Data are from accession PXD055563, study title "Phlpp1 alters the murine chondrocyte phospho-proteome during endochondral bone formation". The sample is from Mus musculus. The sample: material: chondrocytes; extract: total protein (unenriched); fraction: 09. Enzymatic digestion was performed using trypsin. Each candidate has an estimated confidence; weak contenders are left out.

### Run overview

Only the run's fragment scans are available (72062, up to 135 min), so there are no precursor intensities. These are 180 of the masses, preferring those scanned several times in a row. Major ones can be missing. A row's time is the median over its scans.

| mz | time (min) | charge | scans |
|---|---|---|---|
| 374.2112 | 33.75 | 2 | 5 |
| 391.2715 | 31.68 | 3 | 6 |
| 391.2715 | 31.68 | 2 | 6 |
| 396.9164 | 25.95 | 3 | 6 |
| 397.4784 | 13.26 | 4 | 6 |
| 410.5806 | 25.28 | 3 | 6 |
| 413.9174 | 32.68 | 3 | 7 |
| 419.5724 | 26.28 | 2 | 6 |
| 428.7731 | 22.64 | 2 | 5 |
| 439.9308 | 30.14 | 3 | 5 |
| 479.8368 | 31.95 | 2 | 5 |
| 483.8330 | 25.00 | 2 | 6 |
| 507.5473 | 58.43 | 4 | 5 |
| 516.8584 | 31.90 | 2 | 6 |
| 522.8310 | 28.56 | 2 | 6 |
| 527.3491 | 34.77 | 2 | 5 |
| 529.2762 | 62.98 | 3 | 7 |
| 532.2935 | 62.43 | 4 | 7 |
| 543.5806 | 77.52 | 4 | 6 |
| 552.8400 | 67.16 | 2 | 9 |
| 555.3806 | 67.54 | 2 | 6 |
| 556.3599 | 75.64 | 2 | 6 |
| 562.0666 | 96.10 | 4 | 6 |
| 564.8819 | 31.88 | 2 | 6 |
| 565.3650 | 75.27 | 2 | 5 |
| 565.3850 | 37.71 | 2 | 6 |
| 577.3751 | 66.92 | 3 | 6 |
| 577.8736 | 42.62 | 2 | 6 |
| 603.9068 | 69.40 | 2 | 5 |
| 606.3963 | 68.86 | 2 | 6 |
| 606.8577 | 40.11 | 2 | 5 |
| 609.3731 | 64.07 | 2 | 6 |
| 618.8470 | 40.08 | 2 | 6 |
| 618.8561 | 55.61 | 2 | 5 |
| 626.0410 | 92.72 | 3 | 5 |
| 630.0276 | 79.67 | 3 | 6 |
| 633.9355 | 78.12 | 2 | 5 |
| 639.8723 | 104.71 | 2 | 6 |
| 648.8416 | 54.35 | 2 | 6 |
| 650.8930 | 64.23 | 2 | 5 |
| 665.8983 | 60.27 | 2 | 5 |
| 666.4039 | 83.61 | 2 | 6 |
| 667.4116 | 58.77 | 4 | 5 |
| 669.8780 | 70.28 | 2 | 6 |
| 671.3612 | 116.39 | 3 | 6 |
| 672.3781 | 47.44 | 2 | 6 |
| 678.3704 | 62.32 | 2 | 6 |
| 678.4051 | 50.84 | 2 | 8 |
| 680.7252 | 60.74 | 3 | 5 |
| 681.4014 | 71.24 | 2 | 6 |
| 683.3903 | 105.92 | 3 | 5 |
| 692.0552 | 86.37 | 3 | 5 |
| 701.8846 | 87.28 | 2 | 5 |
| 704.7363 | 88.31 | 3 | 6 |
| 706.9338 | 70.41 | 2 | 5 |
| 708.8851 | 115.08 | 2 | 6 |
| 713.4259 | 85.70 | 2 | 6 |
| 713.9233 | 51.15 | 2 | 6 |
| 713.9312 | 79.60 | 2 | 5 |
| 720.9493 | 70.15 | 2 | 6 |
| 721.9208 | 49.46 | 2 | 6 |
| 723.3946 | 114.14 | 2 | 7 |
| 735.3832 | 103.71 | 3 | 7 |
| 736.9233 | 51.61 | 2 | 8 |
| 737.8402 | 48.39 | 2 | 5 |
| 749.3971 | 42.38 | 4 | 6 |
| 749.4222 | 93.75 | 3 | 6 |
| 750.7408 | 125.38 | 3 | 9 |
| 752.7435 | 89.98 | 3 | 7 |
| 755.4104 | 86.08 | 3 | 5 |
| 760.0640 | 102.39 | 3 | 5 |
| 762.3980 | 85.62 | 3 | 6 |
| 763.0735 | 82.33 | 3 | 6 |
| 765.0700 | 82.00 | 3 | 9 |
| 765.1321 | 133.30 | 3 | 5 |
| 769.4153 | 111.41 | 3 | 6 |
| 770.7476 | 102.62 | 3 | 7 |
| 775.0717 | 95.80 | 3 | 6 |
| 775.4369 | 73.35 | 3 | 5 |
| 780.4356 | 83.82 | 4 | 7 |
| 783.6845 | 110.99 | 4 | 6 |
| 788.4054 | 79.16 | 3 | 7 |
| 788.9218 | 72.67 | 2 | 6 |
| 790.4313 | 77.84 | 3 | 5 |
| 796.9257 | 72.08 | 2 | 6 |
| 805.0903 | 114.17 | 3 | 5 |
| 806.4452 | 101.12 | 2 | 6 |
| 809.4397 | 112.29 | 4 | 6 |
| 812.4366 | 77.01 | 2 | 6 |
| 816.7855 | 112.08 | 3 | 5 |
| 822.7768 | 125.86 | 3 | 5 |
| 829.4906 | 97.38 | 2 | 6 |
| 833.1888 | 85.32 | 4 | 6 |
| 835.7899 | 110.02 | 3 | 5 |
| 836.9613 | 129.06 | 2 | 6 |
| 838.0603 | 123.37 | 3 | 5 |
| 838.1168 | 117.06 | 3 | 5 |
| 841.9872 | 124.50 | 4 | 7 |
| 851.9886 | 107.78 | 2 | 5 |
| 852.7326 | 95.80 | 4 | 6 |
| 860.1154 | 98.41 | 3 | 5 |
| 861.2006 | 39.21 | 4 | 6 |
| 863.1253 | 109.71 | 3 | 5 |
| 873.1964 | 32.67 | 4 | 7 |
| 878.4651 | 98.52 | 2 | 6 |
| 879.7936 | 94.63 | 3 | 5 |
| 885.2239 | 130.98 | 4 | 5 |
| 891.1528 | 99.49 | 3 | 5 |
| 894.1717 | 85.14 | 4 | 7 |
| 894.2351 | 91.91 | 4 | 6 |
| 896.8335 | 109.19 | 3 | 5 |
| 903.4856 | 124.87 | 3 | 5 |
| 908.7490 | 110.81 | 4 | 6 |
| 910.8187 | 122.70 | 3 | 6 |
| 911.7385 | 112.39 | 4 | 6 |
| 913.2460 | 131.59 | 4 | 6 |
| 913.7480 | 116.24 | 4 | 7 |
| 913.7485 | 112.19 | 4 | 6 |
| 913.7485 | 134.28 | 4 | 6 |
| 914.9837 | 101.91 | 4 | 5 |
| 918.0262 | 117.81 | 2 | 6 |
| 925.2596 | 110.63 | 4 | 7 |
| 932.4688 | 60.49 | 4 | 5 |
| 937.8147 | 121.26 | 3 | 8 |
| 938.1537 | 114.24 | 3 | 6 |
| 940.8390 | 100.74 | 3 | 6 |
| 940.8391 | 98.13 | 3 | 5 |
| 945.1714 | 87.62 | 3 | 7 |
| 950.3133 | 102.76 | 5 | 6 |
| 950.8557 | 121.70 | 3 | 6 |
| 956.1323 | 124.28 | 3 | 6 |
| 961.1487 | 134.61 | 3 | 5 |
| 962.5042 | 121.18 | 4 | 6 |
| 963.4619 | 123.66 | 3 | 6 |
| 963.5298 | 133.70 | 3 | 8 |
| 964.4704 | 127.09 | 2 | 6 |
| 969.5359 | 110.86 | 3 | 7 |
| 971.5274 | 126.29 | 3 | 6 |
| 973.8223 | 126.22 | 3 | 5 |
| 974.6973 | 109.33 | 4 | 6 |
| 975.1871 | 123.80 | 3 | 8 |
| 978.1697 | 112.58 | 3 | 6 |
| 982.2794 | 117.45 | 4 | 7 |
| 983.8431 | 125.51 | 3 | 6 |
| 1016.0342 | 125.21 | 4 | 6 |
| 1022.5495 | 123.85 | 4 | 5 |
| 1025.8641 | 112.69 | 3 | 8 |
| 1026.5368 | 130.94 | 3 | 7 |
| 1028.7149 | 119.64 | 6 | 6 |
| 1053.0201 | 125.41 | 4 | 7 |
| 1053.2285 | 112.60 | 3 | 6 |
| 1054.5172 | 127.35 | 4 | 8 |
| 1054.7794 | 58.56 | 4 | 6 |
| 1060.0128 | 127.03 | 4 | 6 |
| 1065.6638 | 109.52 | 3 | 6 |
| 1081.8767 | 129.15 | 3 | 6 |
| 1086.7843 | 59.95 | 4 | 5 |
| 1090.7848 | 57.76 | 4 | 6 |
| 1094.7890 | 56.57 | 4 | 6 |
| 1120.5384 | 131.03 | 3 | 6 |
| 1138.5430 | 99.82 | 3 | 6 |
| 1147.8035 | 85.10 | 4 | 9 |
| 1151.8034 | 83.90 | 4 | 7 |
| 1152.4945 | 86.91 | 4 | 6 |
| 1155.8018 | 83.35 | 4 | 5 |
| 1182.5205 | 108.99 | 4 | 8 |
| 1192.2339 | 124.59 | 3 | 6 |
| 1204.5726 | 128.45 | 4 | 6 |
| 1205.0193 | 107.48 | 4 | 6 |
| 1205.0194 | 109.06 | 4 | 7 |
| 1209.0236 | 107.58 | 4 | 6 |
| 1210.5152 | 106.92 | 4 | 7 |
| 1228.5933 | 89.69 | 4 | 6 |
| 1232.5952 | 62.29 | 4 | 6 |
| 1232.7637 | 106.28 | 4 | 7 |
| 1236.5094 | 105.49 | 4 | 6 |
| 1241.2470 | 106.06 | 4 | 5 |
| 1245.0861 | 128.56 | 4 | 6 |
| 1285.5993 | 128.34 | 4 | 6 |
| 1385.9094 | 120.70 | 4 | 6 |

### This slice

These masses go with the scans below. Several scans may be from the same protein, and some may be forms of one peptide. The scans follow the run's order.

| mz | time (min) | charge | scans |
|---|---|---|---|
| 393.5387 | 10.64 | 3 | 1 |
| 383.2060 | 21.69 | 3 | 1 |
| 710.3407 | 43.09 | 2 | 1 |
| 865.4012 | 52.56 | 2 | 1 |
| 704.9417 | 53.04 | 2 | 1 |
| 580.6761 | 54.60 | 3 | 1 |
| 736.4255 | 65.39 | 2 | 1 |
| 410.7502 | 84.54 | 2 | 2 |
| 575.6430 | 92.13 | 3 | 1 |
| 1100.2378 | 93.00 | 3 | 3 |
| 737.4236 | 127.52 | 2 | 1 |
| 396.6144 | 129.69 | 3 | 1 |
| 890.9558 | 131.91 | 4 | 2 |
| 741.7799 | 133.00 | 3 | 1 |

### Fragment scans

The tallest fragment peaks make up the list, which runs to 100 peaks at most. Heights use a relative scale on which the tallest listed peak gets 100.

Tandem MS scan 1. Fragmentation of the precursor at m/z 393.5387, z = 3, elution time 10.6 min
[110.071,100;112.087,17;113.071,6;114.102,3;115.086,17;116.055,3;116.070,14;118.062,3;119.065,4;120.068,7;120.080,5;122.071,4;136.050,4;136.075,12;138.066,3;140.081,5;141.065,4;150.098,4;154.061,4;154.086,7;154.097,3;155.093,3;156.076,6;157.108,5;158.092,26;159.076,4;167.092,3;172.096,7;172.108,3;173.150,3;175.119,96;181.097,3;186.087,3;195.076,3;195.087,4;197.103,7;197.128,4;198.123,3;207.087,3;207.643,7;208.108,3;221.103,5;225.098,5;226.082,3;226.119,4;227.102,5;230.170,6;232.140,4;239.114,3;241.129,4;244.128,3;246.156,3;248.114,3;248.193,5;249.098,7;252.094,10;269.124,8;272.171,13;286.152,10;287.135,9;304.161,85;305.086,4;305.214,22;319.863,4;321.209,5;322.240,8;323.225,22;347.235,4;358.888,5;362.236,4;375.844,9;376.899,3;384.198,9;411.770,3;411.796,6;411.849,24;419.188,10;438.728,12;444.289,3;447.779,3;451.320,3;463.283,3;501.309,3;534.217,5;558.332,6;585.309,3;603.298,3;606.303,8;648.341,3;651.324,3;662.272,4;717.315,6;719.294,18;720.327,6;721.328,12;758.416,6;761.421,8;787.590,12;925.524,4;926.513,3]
Peak labels: none
Assignment: not identified

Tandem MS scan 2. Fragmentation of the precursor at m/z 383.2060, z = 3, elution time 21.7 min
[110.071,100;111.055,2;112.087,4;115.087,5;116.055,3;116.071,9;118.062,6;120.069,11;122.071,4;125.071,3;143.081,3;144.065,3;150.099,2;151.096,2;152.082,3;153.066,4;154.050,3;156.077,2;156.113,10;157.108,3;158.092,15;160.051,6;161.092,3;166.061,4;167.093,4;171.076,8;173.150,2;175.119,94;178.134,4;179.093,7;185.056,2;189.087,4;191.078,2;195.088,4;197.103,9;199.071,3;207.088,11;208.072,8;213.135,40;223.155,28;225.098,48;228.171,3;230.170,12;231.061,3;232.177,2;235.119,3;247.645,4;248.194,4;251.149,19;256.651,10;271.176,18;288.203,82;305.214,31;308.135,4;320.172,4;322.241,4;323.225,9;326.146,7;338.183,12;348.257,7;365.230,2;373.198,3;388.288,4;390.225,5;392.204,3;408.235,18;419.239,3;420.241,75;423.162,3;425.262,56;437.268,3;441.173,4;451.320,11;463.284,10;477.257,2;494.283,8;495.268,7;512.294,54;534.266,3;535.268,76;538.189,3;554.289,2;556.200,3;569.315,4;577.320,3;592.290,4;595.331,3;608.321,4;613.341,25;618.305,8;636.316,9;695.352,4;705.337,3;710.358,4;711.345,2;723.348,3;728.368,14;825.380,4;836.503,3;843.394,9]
Peak labels:
immonium H	110.071
immonium R-NH3	112.087
y1-H2O	157.108
y1-NH3	158.092
int TS-CO	161.092
int TS-H2O	171.076
y1	175.119
int TS	189.087
int SH-CO	197.103
int SH-H2O	207.088
y3^2	213.135
int HI-CO	223.155
int SH	225.098
y4-H2O^2	247.645
int HI	251.149
y4^2	256.651
y2-NH3	271.176
y2	288.203
cleaved tag	305.214
int TSH-H2O	308.135
int SHI-H2O	320.172
int TSH	326.146
int SHI	338.183
y3-NH3	408.235
b1	420.241
y3	425.262
int DTSH	441.173
y4-H2O	494.283
y4-NH3	495.268
y4	512.294
b2	535.268
y5-H2O	595.331
a3	608.321
y5	613.341
b3-H2O	618.305
b3	636.316
a4	695.352
b4-H2O	705.337
y6-H2O	710.358
y6-NH3	711.345
b4	723.348
y6	728.368
Assignment: [TMTpro]-DDTSHIR
Est. probability: 99%

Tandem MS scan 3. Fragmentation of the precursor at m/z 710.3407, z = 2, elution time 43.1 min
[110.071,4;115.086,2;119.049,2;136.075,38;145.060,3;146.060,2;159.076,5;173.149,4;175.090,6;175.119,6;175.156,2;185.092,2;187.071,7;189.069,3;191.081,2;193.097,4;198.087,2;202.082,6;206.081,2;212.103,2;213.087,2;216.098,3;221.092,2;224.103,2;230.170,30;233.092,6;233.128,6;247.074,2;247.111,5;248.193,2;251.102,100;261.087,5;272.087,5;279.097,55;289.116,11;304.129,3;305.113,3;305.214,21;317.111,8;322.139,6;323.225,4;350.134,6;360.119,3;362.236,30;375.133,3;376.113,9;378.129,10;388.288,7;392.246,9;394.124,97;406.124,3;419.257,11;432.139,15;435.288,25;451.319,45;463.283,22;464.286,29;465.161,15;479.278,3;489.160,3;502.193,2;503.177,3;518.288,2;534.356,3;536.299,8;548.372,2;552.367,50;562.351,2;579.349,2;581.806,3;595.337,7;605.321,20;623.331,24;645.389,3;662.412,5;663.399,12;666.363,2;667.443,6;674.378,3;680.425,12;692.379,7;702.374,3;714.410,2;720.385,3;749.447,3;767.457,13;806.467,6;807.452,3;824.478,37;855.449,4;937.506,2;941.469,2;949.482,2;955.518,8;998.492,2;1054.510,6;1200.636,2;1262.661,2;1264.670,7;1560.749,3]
Peak labels:
immonium Y	136.075
int GS	145.060
int DA-CO	159.076
int DA	187.071
int MG	189.069
int SQ-H2O	198.087
int SQ	216.098
a2	251.102
b2-H2O	261.087
b2	279.097
cleaved tag	305.214
int YDA	350.134
int DAMG	375.133
b3-H2O	376.113
b3	394.124
y1	451.319
b4	465.161
y2-H2O	534.356
y2	552.367
y3-H2O	662.412
y3-NH3	663.399
y3	680.425
y4-H2O	749.447
y4	767.457
y5-H2O	806.467
y5-NH3	807.452
y5	824.478
y6-H2O	937.506
y6	955.518
Assignment: DYDAMGSQTK[TMTpro]
Est. probability: 99%

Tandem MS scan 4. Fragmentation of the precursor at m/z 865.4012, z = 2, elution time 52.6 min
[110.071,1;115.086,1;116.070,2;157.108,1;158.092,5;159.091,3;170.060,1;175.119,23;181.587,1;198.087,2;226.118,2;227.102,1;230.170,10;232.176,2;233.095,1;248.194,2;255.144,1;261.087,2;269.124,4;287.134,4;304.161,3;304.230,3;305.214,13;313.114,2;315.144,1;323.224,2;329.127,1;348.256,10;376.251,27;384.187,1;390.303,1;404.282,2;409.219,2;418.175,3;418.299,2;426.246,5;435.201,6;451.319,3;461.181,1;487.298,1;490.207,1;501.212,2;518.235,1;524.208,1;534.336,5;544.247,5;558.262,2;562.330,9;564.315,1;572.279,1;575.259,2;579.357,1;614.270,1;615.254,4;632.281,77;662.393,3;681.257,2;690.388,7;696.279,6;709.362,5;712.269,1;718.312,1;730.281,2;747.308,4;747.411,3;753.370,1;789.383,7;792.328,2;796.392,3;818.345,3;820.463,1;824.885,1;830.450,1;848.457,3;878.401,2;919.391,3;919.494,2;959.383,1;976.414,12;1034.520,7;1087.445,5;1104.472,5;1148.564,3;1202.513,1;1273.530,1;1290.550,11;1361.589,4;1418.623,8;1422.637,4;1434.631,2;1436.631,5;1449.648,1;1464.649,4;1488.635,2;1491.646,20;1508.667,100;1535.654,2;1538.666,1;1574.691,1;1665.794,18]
Peak labels:
y1-H2O	157.108
y1-NH3	158.092
immonium W	159.091
y1	175.119
y2-NH3	287.134
y2	304.161
cleaved tag	305.214
a1	348.256
b1	376.251
y3-NH3	418.175
y3	435.201
y4-CH4SO	518.235
a2	534.336
b2	562.330
y5-CH4SO	575.259
y6-CH4SO	632.281
a3	662.393
b3	690.388
y6	696.279
y7-CH4SO	747.308
b4	747.411
y8-CH4SO	818.345
a5	820.463
b5-H2O	830.450
b5	848.457
y9-CH4SO	919.391
b6	919.494
y10-CH4SO	976.414
b7	1034.520
y11-CH4SO	1104.472
b9	1148.564
y12-CH4SO	1290.550
b12-NH3	1538.666
Assignment: [TMTpro]-AWQGTADGGM[Oxidation]MER
Est. probability: 99%

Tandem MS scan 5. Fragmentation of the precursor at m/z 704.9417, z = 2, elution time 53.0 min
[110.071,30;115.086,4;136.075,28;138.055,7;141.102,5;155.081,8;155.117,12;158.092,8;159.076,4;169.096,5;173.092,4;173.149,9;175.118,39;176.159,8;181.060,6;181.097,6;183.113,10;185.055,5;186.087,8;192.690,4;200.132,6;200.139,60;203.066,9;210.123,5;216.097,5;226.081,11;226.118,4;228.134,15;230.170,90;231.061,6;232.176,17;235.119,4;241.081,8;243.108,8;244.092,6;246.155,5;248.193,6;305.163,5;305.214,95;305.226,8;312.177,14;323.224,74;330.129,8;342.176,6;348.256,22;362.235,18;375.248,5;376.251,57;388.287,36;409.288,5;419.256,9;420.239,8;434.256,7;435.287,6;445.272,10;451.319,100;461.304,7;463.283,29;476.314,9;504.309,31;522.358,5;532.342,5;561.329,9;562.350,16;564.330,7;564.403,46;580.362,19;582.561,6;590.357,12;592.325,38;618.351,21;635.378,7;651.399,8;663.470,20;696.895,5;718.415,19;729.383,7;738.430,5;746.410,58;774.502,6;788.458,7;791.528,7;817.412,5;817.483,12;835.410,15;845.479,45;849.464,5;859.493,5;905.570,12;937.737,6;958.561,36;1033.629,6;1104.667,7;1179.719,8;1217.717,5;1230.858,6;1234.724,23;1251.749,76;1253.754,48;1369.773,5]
Peak labels:
cleaved tag	305.214
int NQV	342.176
a1	348.256
b1	376.251
y1	451.319
a2	476.314
b2	504.309
y2	564.403
a3	590.357
b3	618.351
y3	663.470
a4	718.415
b4-NH3	729.383
b4	746.410
y4-NH3	774.502
y4	791.528
a5	817.483
b5	845.479
y5	905.570
b6	958.561
y6	1033.629
Assignment: [TMTpro]-AQNQVLK[TMTpro]
Est. probability: 99%

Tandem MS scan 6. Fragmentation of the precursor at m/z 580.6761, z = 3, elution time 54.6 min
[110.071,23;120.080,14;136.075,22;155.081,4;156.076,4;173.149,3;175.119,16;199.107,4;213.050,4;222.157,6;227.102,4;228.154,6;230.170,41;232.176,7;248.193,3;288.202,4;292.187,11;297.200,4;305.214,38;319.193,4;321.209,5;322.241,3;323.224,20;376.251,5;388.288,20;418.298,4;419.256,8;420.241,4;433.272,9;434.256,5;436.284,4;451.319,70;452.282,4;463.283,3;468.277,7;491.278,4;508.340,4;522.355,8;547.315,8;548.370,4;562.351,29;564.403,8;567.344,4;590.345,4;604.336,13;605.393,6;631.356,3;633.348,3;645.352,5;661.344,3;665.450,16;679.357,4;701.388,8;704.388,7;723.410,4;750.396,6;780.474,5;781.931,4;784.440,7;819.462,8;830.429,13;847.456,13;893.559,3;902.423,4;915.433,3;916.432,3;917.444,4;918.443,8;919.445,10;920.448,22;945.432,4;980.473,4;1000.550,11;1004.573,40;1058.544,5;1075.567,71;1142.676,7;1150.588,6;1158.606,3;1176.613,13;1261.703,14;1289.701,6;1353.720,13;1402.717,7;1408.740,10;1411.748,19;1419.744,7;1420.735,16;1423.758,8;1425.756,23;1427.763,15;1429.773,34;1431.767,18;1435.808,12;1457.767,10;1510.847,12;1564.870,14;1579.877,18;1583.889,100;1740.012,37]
Peak labels:
cleaved tag	305.214
b1	433.272
y1	451.319
y2	564.403
b8^2	645.352
y3	665.450
b3-NH3	701.388
y4	780.474
a4	819.462
b4-NH3	830.429
b4	847.456
y5	893.559
b6-NH3	1058.544
b6	1075.567
b7-H2O	1158.606
b7	1176.613
a8	1261.703
b8	1289.701
prec	1740.012
Assignment: [TMTpro]-QREEIDTLK[TMTpro]
Est. probability: 99%

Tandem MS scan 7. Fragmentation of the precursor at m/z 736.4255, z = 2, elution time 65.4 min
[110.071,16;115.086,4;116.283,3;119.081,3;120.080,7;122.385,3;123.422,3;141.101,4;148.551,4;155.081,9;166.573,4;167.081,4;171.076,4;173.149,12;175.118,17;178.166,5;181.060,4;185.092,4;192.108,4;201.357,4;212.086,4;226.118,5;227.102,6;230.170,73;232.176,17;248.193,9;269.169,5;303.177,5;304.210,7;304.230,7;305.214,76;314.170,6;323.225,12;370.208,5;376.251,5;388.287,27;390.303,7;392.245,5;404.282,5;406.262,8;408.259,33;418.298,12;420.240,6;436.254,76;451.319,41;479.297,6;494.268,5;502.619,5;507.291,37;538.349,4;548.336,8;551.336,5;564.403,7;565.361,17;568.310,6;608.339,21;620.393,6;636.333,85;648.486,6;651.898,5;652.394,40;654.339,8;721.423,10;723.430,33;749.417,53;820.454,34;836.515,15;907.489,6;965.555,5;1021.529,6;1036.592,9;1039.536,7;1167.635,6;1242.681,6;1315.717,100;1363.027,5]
Peak labels:
cleaved tag	305.214
int AEL	314.170
a1	408.259
b1	436.254
y1	451.319
a2	479.297
b2	507.291
y2-NH3	548.336
y2	565.361
a3	608.339
b3	636.333
y3	652.394
a4	721.423
y4	723.430
b4	749.417
b5	820.454
y5	836.515
b6	907.489
y6	965.555
b7	1021.529
y7	1036.592
Assignment: [TMTpro]-MAELASNK[TMTpro]
Est. probability: 99%

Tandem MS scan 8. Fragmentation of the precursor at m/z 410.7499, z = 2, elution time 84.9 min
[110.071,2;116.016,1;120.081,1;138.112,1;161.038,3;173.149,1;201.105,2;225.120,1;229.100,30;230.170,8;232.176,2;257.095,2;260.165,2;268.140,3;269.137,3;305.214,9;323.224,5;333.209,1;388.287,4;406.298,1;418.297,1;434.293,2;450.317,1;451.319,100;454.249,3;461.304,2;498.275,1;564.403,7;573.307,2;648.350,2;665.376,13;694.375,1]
Peak labels: none
Assignment: unidentified

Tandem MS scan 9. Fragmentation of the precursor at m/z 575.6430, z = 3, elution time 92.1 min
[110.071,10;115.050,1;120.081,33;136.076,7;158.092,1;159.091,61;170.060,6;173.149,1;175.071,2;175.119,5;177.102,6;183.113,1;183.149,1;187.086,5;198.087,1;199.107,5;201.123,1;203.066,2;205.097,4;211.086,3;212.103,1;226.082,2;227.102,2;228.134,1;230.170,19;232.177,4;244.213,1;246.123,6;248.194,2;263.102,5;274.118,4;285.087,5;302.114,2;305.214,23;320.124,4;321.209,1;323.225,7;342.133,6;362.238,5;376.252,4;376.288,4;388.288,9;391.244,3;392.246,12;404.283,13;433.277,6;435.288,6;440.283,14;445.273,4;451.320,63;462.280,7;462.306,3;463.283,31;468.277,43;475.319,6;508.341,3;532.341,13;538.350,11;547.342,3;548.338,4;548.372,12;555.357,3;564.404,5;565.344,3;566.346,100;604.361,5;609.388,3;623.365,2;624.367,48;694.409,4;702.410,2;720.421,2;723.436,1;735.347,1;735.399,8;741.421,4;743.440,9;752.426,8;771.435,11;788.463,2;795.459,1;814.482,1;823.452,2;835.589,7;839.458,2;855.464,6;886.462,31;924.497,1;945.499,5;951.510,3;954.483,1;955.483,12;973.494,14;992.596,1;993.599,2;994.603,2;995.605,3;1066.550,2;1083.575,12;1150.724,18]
Peak labels:
immonium F	120.081
immonium Y	136.076
immonium W	159.091
int DS-CO	175.071
int GF-CO	177.102
int DS	203.066
int GF	205.097
int SW-CO	246.123
int FD	263.102
int SW	274.118
int WD	302.114
cleaved tag	305.214
int GFD	320.124
a1	440.283
y1	451.320
b1	468.277
y2-H2O	548.338
y2	566.346
b3	624.367
y3-NH3	735.399
a4	743.440
y3	752.426
b4	771.435
y4	839.458
b5	886.462
a6	945.499
y5	954.483
b6-H2O	955.483
b6	973.494
Assignment: [TMTpro]-YVGFDSWDK[TMTpro]
Est. probability: 99%

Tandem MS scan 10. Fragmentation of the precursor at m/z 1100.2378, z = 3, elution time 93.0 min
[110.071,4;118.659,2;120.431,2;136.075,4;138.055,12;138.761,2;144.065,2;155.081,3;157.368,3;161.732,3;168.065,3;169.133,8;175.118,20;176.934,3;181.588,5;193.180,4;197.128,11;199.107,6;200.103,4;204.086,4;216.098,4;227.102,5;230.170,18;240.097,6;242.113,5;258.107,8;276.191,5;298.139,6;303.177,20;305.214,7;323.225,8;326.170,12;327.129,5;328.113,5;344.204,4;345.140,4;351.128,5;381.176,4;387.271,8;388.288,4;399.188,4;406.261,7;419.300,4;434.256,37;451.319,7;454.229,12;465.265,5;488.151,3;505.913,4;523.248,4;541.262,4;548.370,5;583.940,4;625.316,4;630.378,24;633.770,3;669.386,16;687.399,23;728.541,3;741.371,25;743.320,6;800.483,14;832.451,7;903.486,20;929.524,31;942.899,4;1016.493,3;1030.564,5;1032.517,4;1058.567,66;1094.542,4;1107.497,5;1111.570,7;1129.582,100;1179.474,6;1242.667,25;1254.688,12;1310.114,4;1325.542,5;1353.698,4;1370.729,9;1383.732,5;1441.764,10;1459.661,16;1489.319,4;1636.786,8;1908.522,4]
Peak labels:
int PV-CO	169.133
y1	175.118
int PV	197.128
int EP-CO	199.107
int AQ	200.103
int QS	216.098
int EP	227.102
int EQ-H2O	240.097
int EQ	258.107
int PEA	298.139
cleaved tag	305.214
int EPV	326.170
int EQS-H2O	327.129
int EQS	345.140
y3	387.271
int PEAT	399.188
a1	406.261
b1	434.256
int PVEQ	454.229
int PVEQS	541.262
int PVGLEE	625.316
b3	630.378
b4-H2O	669.386
b4	687.399
b5	800.483
y7	832.451
y8	903.486
b6	929.524
b7	1058.567
y10-H2O	1111.570
y10	1129.582
y11	1242.667
b9	1254.688
y12-NH3	1353.698
y12	1370.729
b10	1383.732
y13	1441.764
Assignment: [TMTpro]-EPVGLEEPVEQSSTAAQLPEATSQELVR
Est. probability: 99%

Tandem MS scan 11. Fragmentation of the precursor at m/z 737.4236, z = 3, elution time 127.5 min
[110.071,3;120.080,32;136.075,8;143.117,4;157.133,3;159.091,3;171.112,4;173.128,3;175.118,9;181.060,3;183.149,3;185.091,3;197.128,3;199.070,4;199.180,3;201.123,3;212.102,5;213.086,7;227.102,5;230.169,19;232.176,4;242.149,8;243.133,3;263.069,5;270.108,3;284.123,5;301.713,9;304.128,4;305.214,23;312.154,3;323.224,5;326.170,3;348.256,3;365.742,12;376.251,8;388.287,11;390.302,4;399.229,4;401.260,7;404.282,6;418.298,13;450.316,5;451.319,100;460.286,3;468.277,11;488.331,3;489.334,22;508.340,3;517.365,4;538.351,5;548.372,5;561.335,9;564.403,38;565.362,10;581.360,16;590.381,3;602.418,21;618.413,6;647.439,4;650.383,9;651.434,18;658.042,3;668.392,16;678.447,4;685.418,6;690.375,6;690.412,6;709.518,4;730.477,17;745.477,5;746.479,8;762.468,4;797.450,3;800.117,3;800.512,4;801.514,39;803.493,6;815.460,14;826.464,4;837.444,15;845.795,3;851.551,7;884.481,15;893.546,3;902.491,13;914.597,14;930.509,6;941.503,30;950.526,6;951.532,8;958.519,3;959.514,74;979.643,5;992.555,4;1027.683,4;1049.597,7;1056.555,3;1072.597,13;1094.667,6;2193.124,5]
Peak labels:
immonium F	120.080
immonium Y	136.075
int GI-CO	143.117
int GI	171.112
int IS-CO	173.128
int IS	201.123
int IE	243.133
cleaved tag	305.214
y1	451.319
b1	468.277
y2	564.403
b2	581.360
b3-H2O	650.383
y3	651.434
b3	668.392
b4-H2O	797.450
b4	815.460
y5	851.551
b5-H2O	884.481
b5	902.491
b6-H2O	941.503
b6	959.514
b7	1072.597
Assignment: [TMTpro]-YISFSGIESALSSLK[TMTpro]
Est. probability: 99%
Looks chimeric with: [TMTpro]-ALLQAILQTEDM[Oxidation]LK[TMTpro], 3+, precursor 737.77. Ions: b2 489.334, b3 602.418, b4 730.477, b5 801.514, y4 826.464, b6 914.597, b7 1027.683, y6 1056.555

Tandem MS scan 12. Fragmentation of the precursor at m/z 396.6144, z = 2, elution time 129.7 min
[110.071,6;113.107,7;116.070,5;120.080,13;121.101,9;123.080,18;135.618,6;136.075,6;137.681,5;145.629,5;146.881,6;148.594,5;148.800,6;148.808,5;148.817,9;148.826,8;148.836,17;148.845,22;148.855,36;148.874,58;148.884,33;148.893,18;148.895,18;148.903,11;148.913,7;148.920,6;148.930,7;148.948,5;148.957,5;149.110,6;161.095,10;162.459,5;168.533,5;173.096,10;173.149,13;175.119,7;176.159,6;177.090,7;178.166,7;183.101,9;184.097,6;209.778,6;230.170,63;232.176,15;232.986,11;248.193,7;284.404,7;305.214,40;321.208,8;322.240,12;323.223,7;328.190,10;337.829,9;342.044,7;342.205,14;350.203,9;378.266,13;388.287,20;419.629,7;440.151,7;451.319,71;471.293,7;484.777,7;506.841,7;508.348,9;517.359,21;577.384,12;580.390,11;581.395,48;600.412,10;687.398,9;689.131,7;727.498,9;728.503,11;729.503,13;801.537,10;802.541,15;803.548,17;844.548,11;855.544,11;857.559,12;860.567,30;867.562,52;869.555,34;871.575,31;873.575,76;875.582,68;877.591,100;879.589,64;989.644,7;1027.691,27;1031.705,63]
Peak labels: none
Assignment: unknown

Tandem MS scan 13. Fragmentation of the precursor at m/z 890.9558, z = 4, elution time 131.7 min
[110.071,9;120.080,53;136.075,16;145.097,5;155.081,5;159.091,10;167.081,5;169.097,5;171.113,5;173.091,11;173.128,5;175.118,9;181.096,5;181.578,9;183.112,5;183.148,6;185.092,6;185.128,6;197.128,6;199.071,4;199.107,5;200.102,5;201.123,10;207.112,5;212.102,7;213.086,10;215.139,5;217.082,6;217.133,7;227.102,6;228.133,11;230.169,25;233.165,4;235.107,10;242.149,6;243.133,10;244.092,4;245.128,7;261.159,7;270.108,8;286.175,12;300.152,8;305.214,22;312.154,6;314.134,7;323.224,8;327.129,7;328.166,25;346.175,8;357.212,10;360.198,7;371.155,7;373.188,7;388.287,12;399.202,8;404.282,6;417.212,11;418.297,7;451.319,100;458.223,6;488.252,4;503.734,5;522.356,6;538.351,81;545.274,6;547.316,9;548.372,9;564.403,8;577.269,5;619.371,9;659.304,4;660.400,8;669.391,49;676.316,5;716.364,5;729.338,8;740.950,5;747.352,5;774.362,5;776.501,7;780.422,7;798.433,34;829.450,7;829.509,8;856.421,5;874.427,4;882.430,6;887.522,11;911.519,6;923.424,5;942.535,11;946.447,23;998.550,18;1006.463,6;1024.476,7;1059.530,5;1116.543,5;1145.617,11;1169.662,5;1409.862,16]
Peak labels:
immonium F	120.080
a2	145.097
b2-H2O	155.081
int LG	171.113
b2	173.091
int SL-CO	173.128
int TP-H2O	181.096
int SL-H2O	183.112
int PD-CO	185.092
int AI	185.128
int DT-H2O	199.071
int TP	199.107
int AQ	200.102
int SL	201.123
int FS-CO	207.112
int PD	213.086
int EI-CO	215.139
int DT	217.082
int PF-CO	217.133
int IF-CO	233.165
int FS	235.107
int ALG	242.149
int EI	243.133
int PF	245.128
int IF	261.159
int GPD	270.108
b3	286.175
cleaved tag	305.214
int PDT	314.134
int TPF-H2O	328.166
int TPF	346.175
b4	357.212
int GPDT	371.155
int IAMG	373.188
int PFTA	417.212
y1	451.319
b5	488.252
y2	538.351
b6	545.274
int PDTPFT	659.304
y3	669.391
b7	676.316
b8-H2O	729.338
b8	747.352
y4-H2O	780.422
y4	798.433
y5	911.519
b10	946.447
y6	998.550
b11	1059.530
b12	1116.543
y7	1145.617
Assignment: TAIAMGMAQALGPDTPFTAIAGSEIFSLEMSK[TMTpro]
Est. probability: 99%

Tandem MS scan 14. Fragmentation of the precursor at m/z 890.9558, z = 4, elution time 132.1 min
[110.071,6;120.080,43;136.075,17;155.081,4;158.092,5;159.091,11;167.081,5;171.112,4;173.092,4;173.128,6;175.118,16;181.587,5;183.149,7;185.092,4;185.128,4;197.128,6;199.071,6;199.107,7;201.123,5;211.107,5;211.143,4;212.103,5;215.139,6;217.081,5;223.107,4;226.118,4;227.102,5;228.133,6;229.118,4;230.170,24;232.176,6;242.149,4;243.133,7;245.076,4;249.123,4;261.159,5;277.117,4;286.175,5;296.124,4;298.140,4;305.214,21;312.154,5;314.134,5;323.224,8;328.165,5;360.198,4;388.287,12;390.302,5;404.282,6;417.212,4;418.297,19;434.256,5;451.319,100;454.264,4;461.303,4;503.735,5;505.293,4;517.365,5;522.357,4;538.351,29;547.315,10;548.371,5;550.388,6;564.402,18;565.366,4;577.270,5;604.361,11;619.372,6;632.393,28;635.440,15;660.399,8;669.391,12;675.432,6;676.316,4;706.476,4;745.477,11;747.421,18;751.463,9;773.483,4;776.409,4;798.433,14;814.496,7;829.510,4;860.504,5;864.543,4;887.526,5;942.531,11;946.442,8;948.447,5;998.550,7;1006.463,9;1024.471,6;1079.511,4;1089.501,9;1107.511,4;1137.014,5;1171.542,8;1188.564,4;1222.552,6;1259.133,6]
Same precursor as scan 13 and at about the same time. Recurring here: scan 13's b3, b7, b10, y1, y2, y3, y4 and y6.
Peak labels:
immonium F	120.080
b2-H2O	155.081
b2	173.092
int ALG	242.149
b3	286.175
int PDT-H2O	296.124
cleaved tag	305.214
int PDT	314.134
int PFTA	417.212
y1	451.319
y2	538.351
y3	669.391
b7	676.316
y4	798.433
b10	946.442
y6	998.550
Assignment: TAIAMGMAQALGPDTPFTAIAGSEIFSLEMSK[TMTpro]
Est. probability: 90%

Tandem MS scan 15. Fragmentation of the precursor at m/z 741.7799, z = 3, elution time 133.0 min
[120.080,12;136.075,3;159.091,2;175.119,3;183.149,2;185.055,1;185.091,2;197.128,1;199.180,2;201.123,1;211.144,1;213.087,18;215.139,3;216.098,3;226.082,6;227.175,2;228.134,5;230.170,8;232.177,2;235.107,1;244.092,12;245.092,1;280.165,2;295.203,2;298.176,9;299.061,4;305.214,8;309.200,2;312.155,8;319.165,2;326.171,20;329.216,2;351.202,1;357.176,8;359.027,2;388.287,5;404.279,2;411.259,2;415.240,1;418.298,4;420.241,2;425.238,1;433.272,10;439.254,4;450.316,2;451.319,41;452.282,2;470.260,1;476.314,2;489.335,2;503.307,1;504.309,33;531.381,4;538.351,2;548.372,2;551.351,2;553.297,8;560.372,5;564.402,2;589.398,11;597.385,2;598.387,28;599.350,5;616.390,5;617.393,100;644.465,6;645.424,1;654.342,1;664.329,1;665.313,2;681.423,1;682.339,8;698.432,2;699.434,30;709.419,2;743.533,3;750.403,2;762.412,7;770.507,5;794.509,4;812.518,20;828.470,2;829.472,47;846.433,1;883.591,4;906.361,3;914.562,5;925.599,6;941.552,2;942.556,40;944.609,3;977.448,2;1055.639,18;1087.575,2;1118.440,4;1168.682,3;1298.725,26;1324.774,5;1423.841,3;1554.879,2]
Peak labels:
immonium F	120.080
int IP-CO	183.149
int PD-CO	185.091
int LT-H2O	197.128
int II-CO	199.180
int IP	211.144
int PD	213.087
int LT	215.139
int NE-CO	216.098
int NE-H2O	226.082
int II	227.175
int IN	228.134
int NE	244.092
cleaved tag	305.214
int IPD	326.171
int INE	357.176
b1	433.272
int IPDI	439.254
y1	451.319
int IINE	470.260
a2	476.314
b2	504.309
int PDIIN	553.297
a3	589.398
y2	598.387
b3	617.393
y3-H2O	681.423
int PDIINE	682.339
y3	699.434
y4-H2O	794.509
y4	812.518
b5	829.472
a6	914.562
y5	925.599
b6	942.556
b7	1055.639
y7	1168.682
b9	1298.725
Assignment: [TMTpro]-QAIPDIINEILTFK[TMTpro]
Est. probability: 99%

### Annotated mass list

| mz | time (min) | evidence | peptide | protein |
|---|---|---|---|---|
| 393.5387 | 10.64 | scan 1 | not assigned | - |
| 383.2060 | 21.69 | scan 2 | [TMTpro]-DDTSHIR | Usp15 |
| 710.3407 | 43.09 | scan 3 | DYDAMGSQTK[TMTpro] | Ruvbl2 |
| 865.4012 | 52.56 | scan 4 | [TMTpro]-AWQGTADGGM[Oxidation]MER | Safb |
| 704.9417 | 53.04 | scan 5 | [TMTpro]-AQNQVLK[TMTpro] | Ppp1r21 |
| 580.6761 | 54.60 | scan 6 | [TMTpro]-QREEIDTLK[TMTpro] | Ppp1r21 |
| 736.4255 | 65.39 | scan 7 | [TMTpro]-MAELASNK[TMTpro] | Sptbn1 |
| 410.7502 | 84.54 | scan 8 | not assigned | - |
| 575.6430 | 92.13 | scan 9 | [TMTpro]-YVGFDSWDK[TMTpro] | Usp15 |
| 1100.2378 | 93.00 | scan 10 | [TMTpro]-EPVGLEEPVEQSSTAAQLPEATSQELVR | Safb (or a close relative) |
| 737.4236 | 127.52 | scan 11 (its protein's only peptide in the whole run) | [TMTpro]-YISFSGIESALSSLK[TMTpro] | Nsmce2 (rests on one peptide) |
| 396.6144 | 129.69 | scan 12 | not assigned | - |
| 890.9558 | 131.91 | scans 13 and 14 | TAIAMGMAQALGPDTPFTAIAGSEIFSLEMSK[TMTpro] | Ruvbl2 |
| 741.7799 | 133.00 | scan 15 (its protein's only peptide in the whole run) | [TMTpro]-QAIPDIINEILTFK[TMTpro] | Map3k4 (rests on one peptide) |

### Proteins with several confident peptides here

- Scans 2 and 9: 2 peptides of Ubiquitin carboxyl-terminal hydrolase 15 (Usp15, Q8R5H1). These scans cover residues 44-52 and 729-735 of its 981 residues.
- Scans 3, 13 and 14: 2 peptides of RuvB-like 2 (Ruvbl2, Q9WTM5). These scans cover residues 84-115 and 214-223 of its 463 residues.
- Scans 4 and 10: 2 peptides of Scaffold attachment factor B1 (Safb, D3YXK2). These scans cover residues 332-359 and 854-866 of its 937 residues. 1 of the peptides could also come from a close relative.
- Scans 5 and 6: 2 peptides of Protein phosphatase 1 regulatory subunit 21 (Ppp1r21, Q3TDD9). These scans cover residues 22-28 and 759-767 of its 780 residues.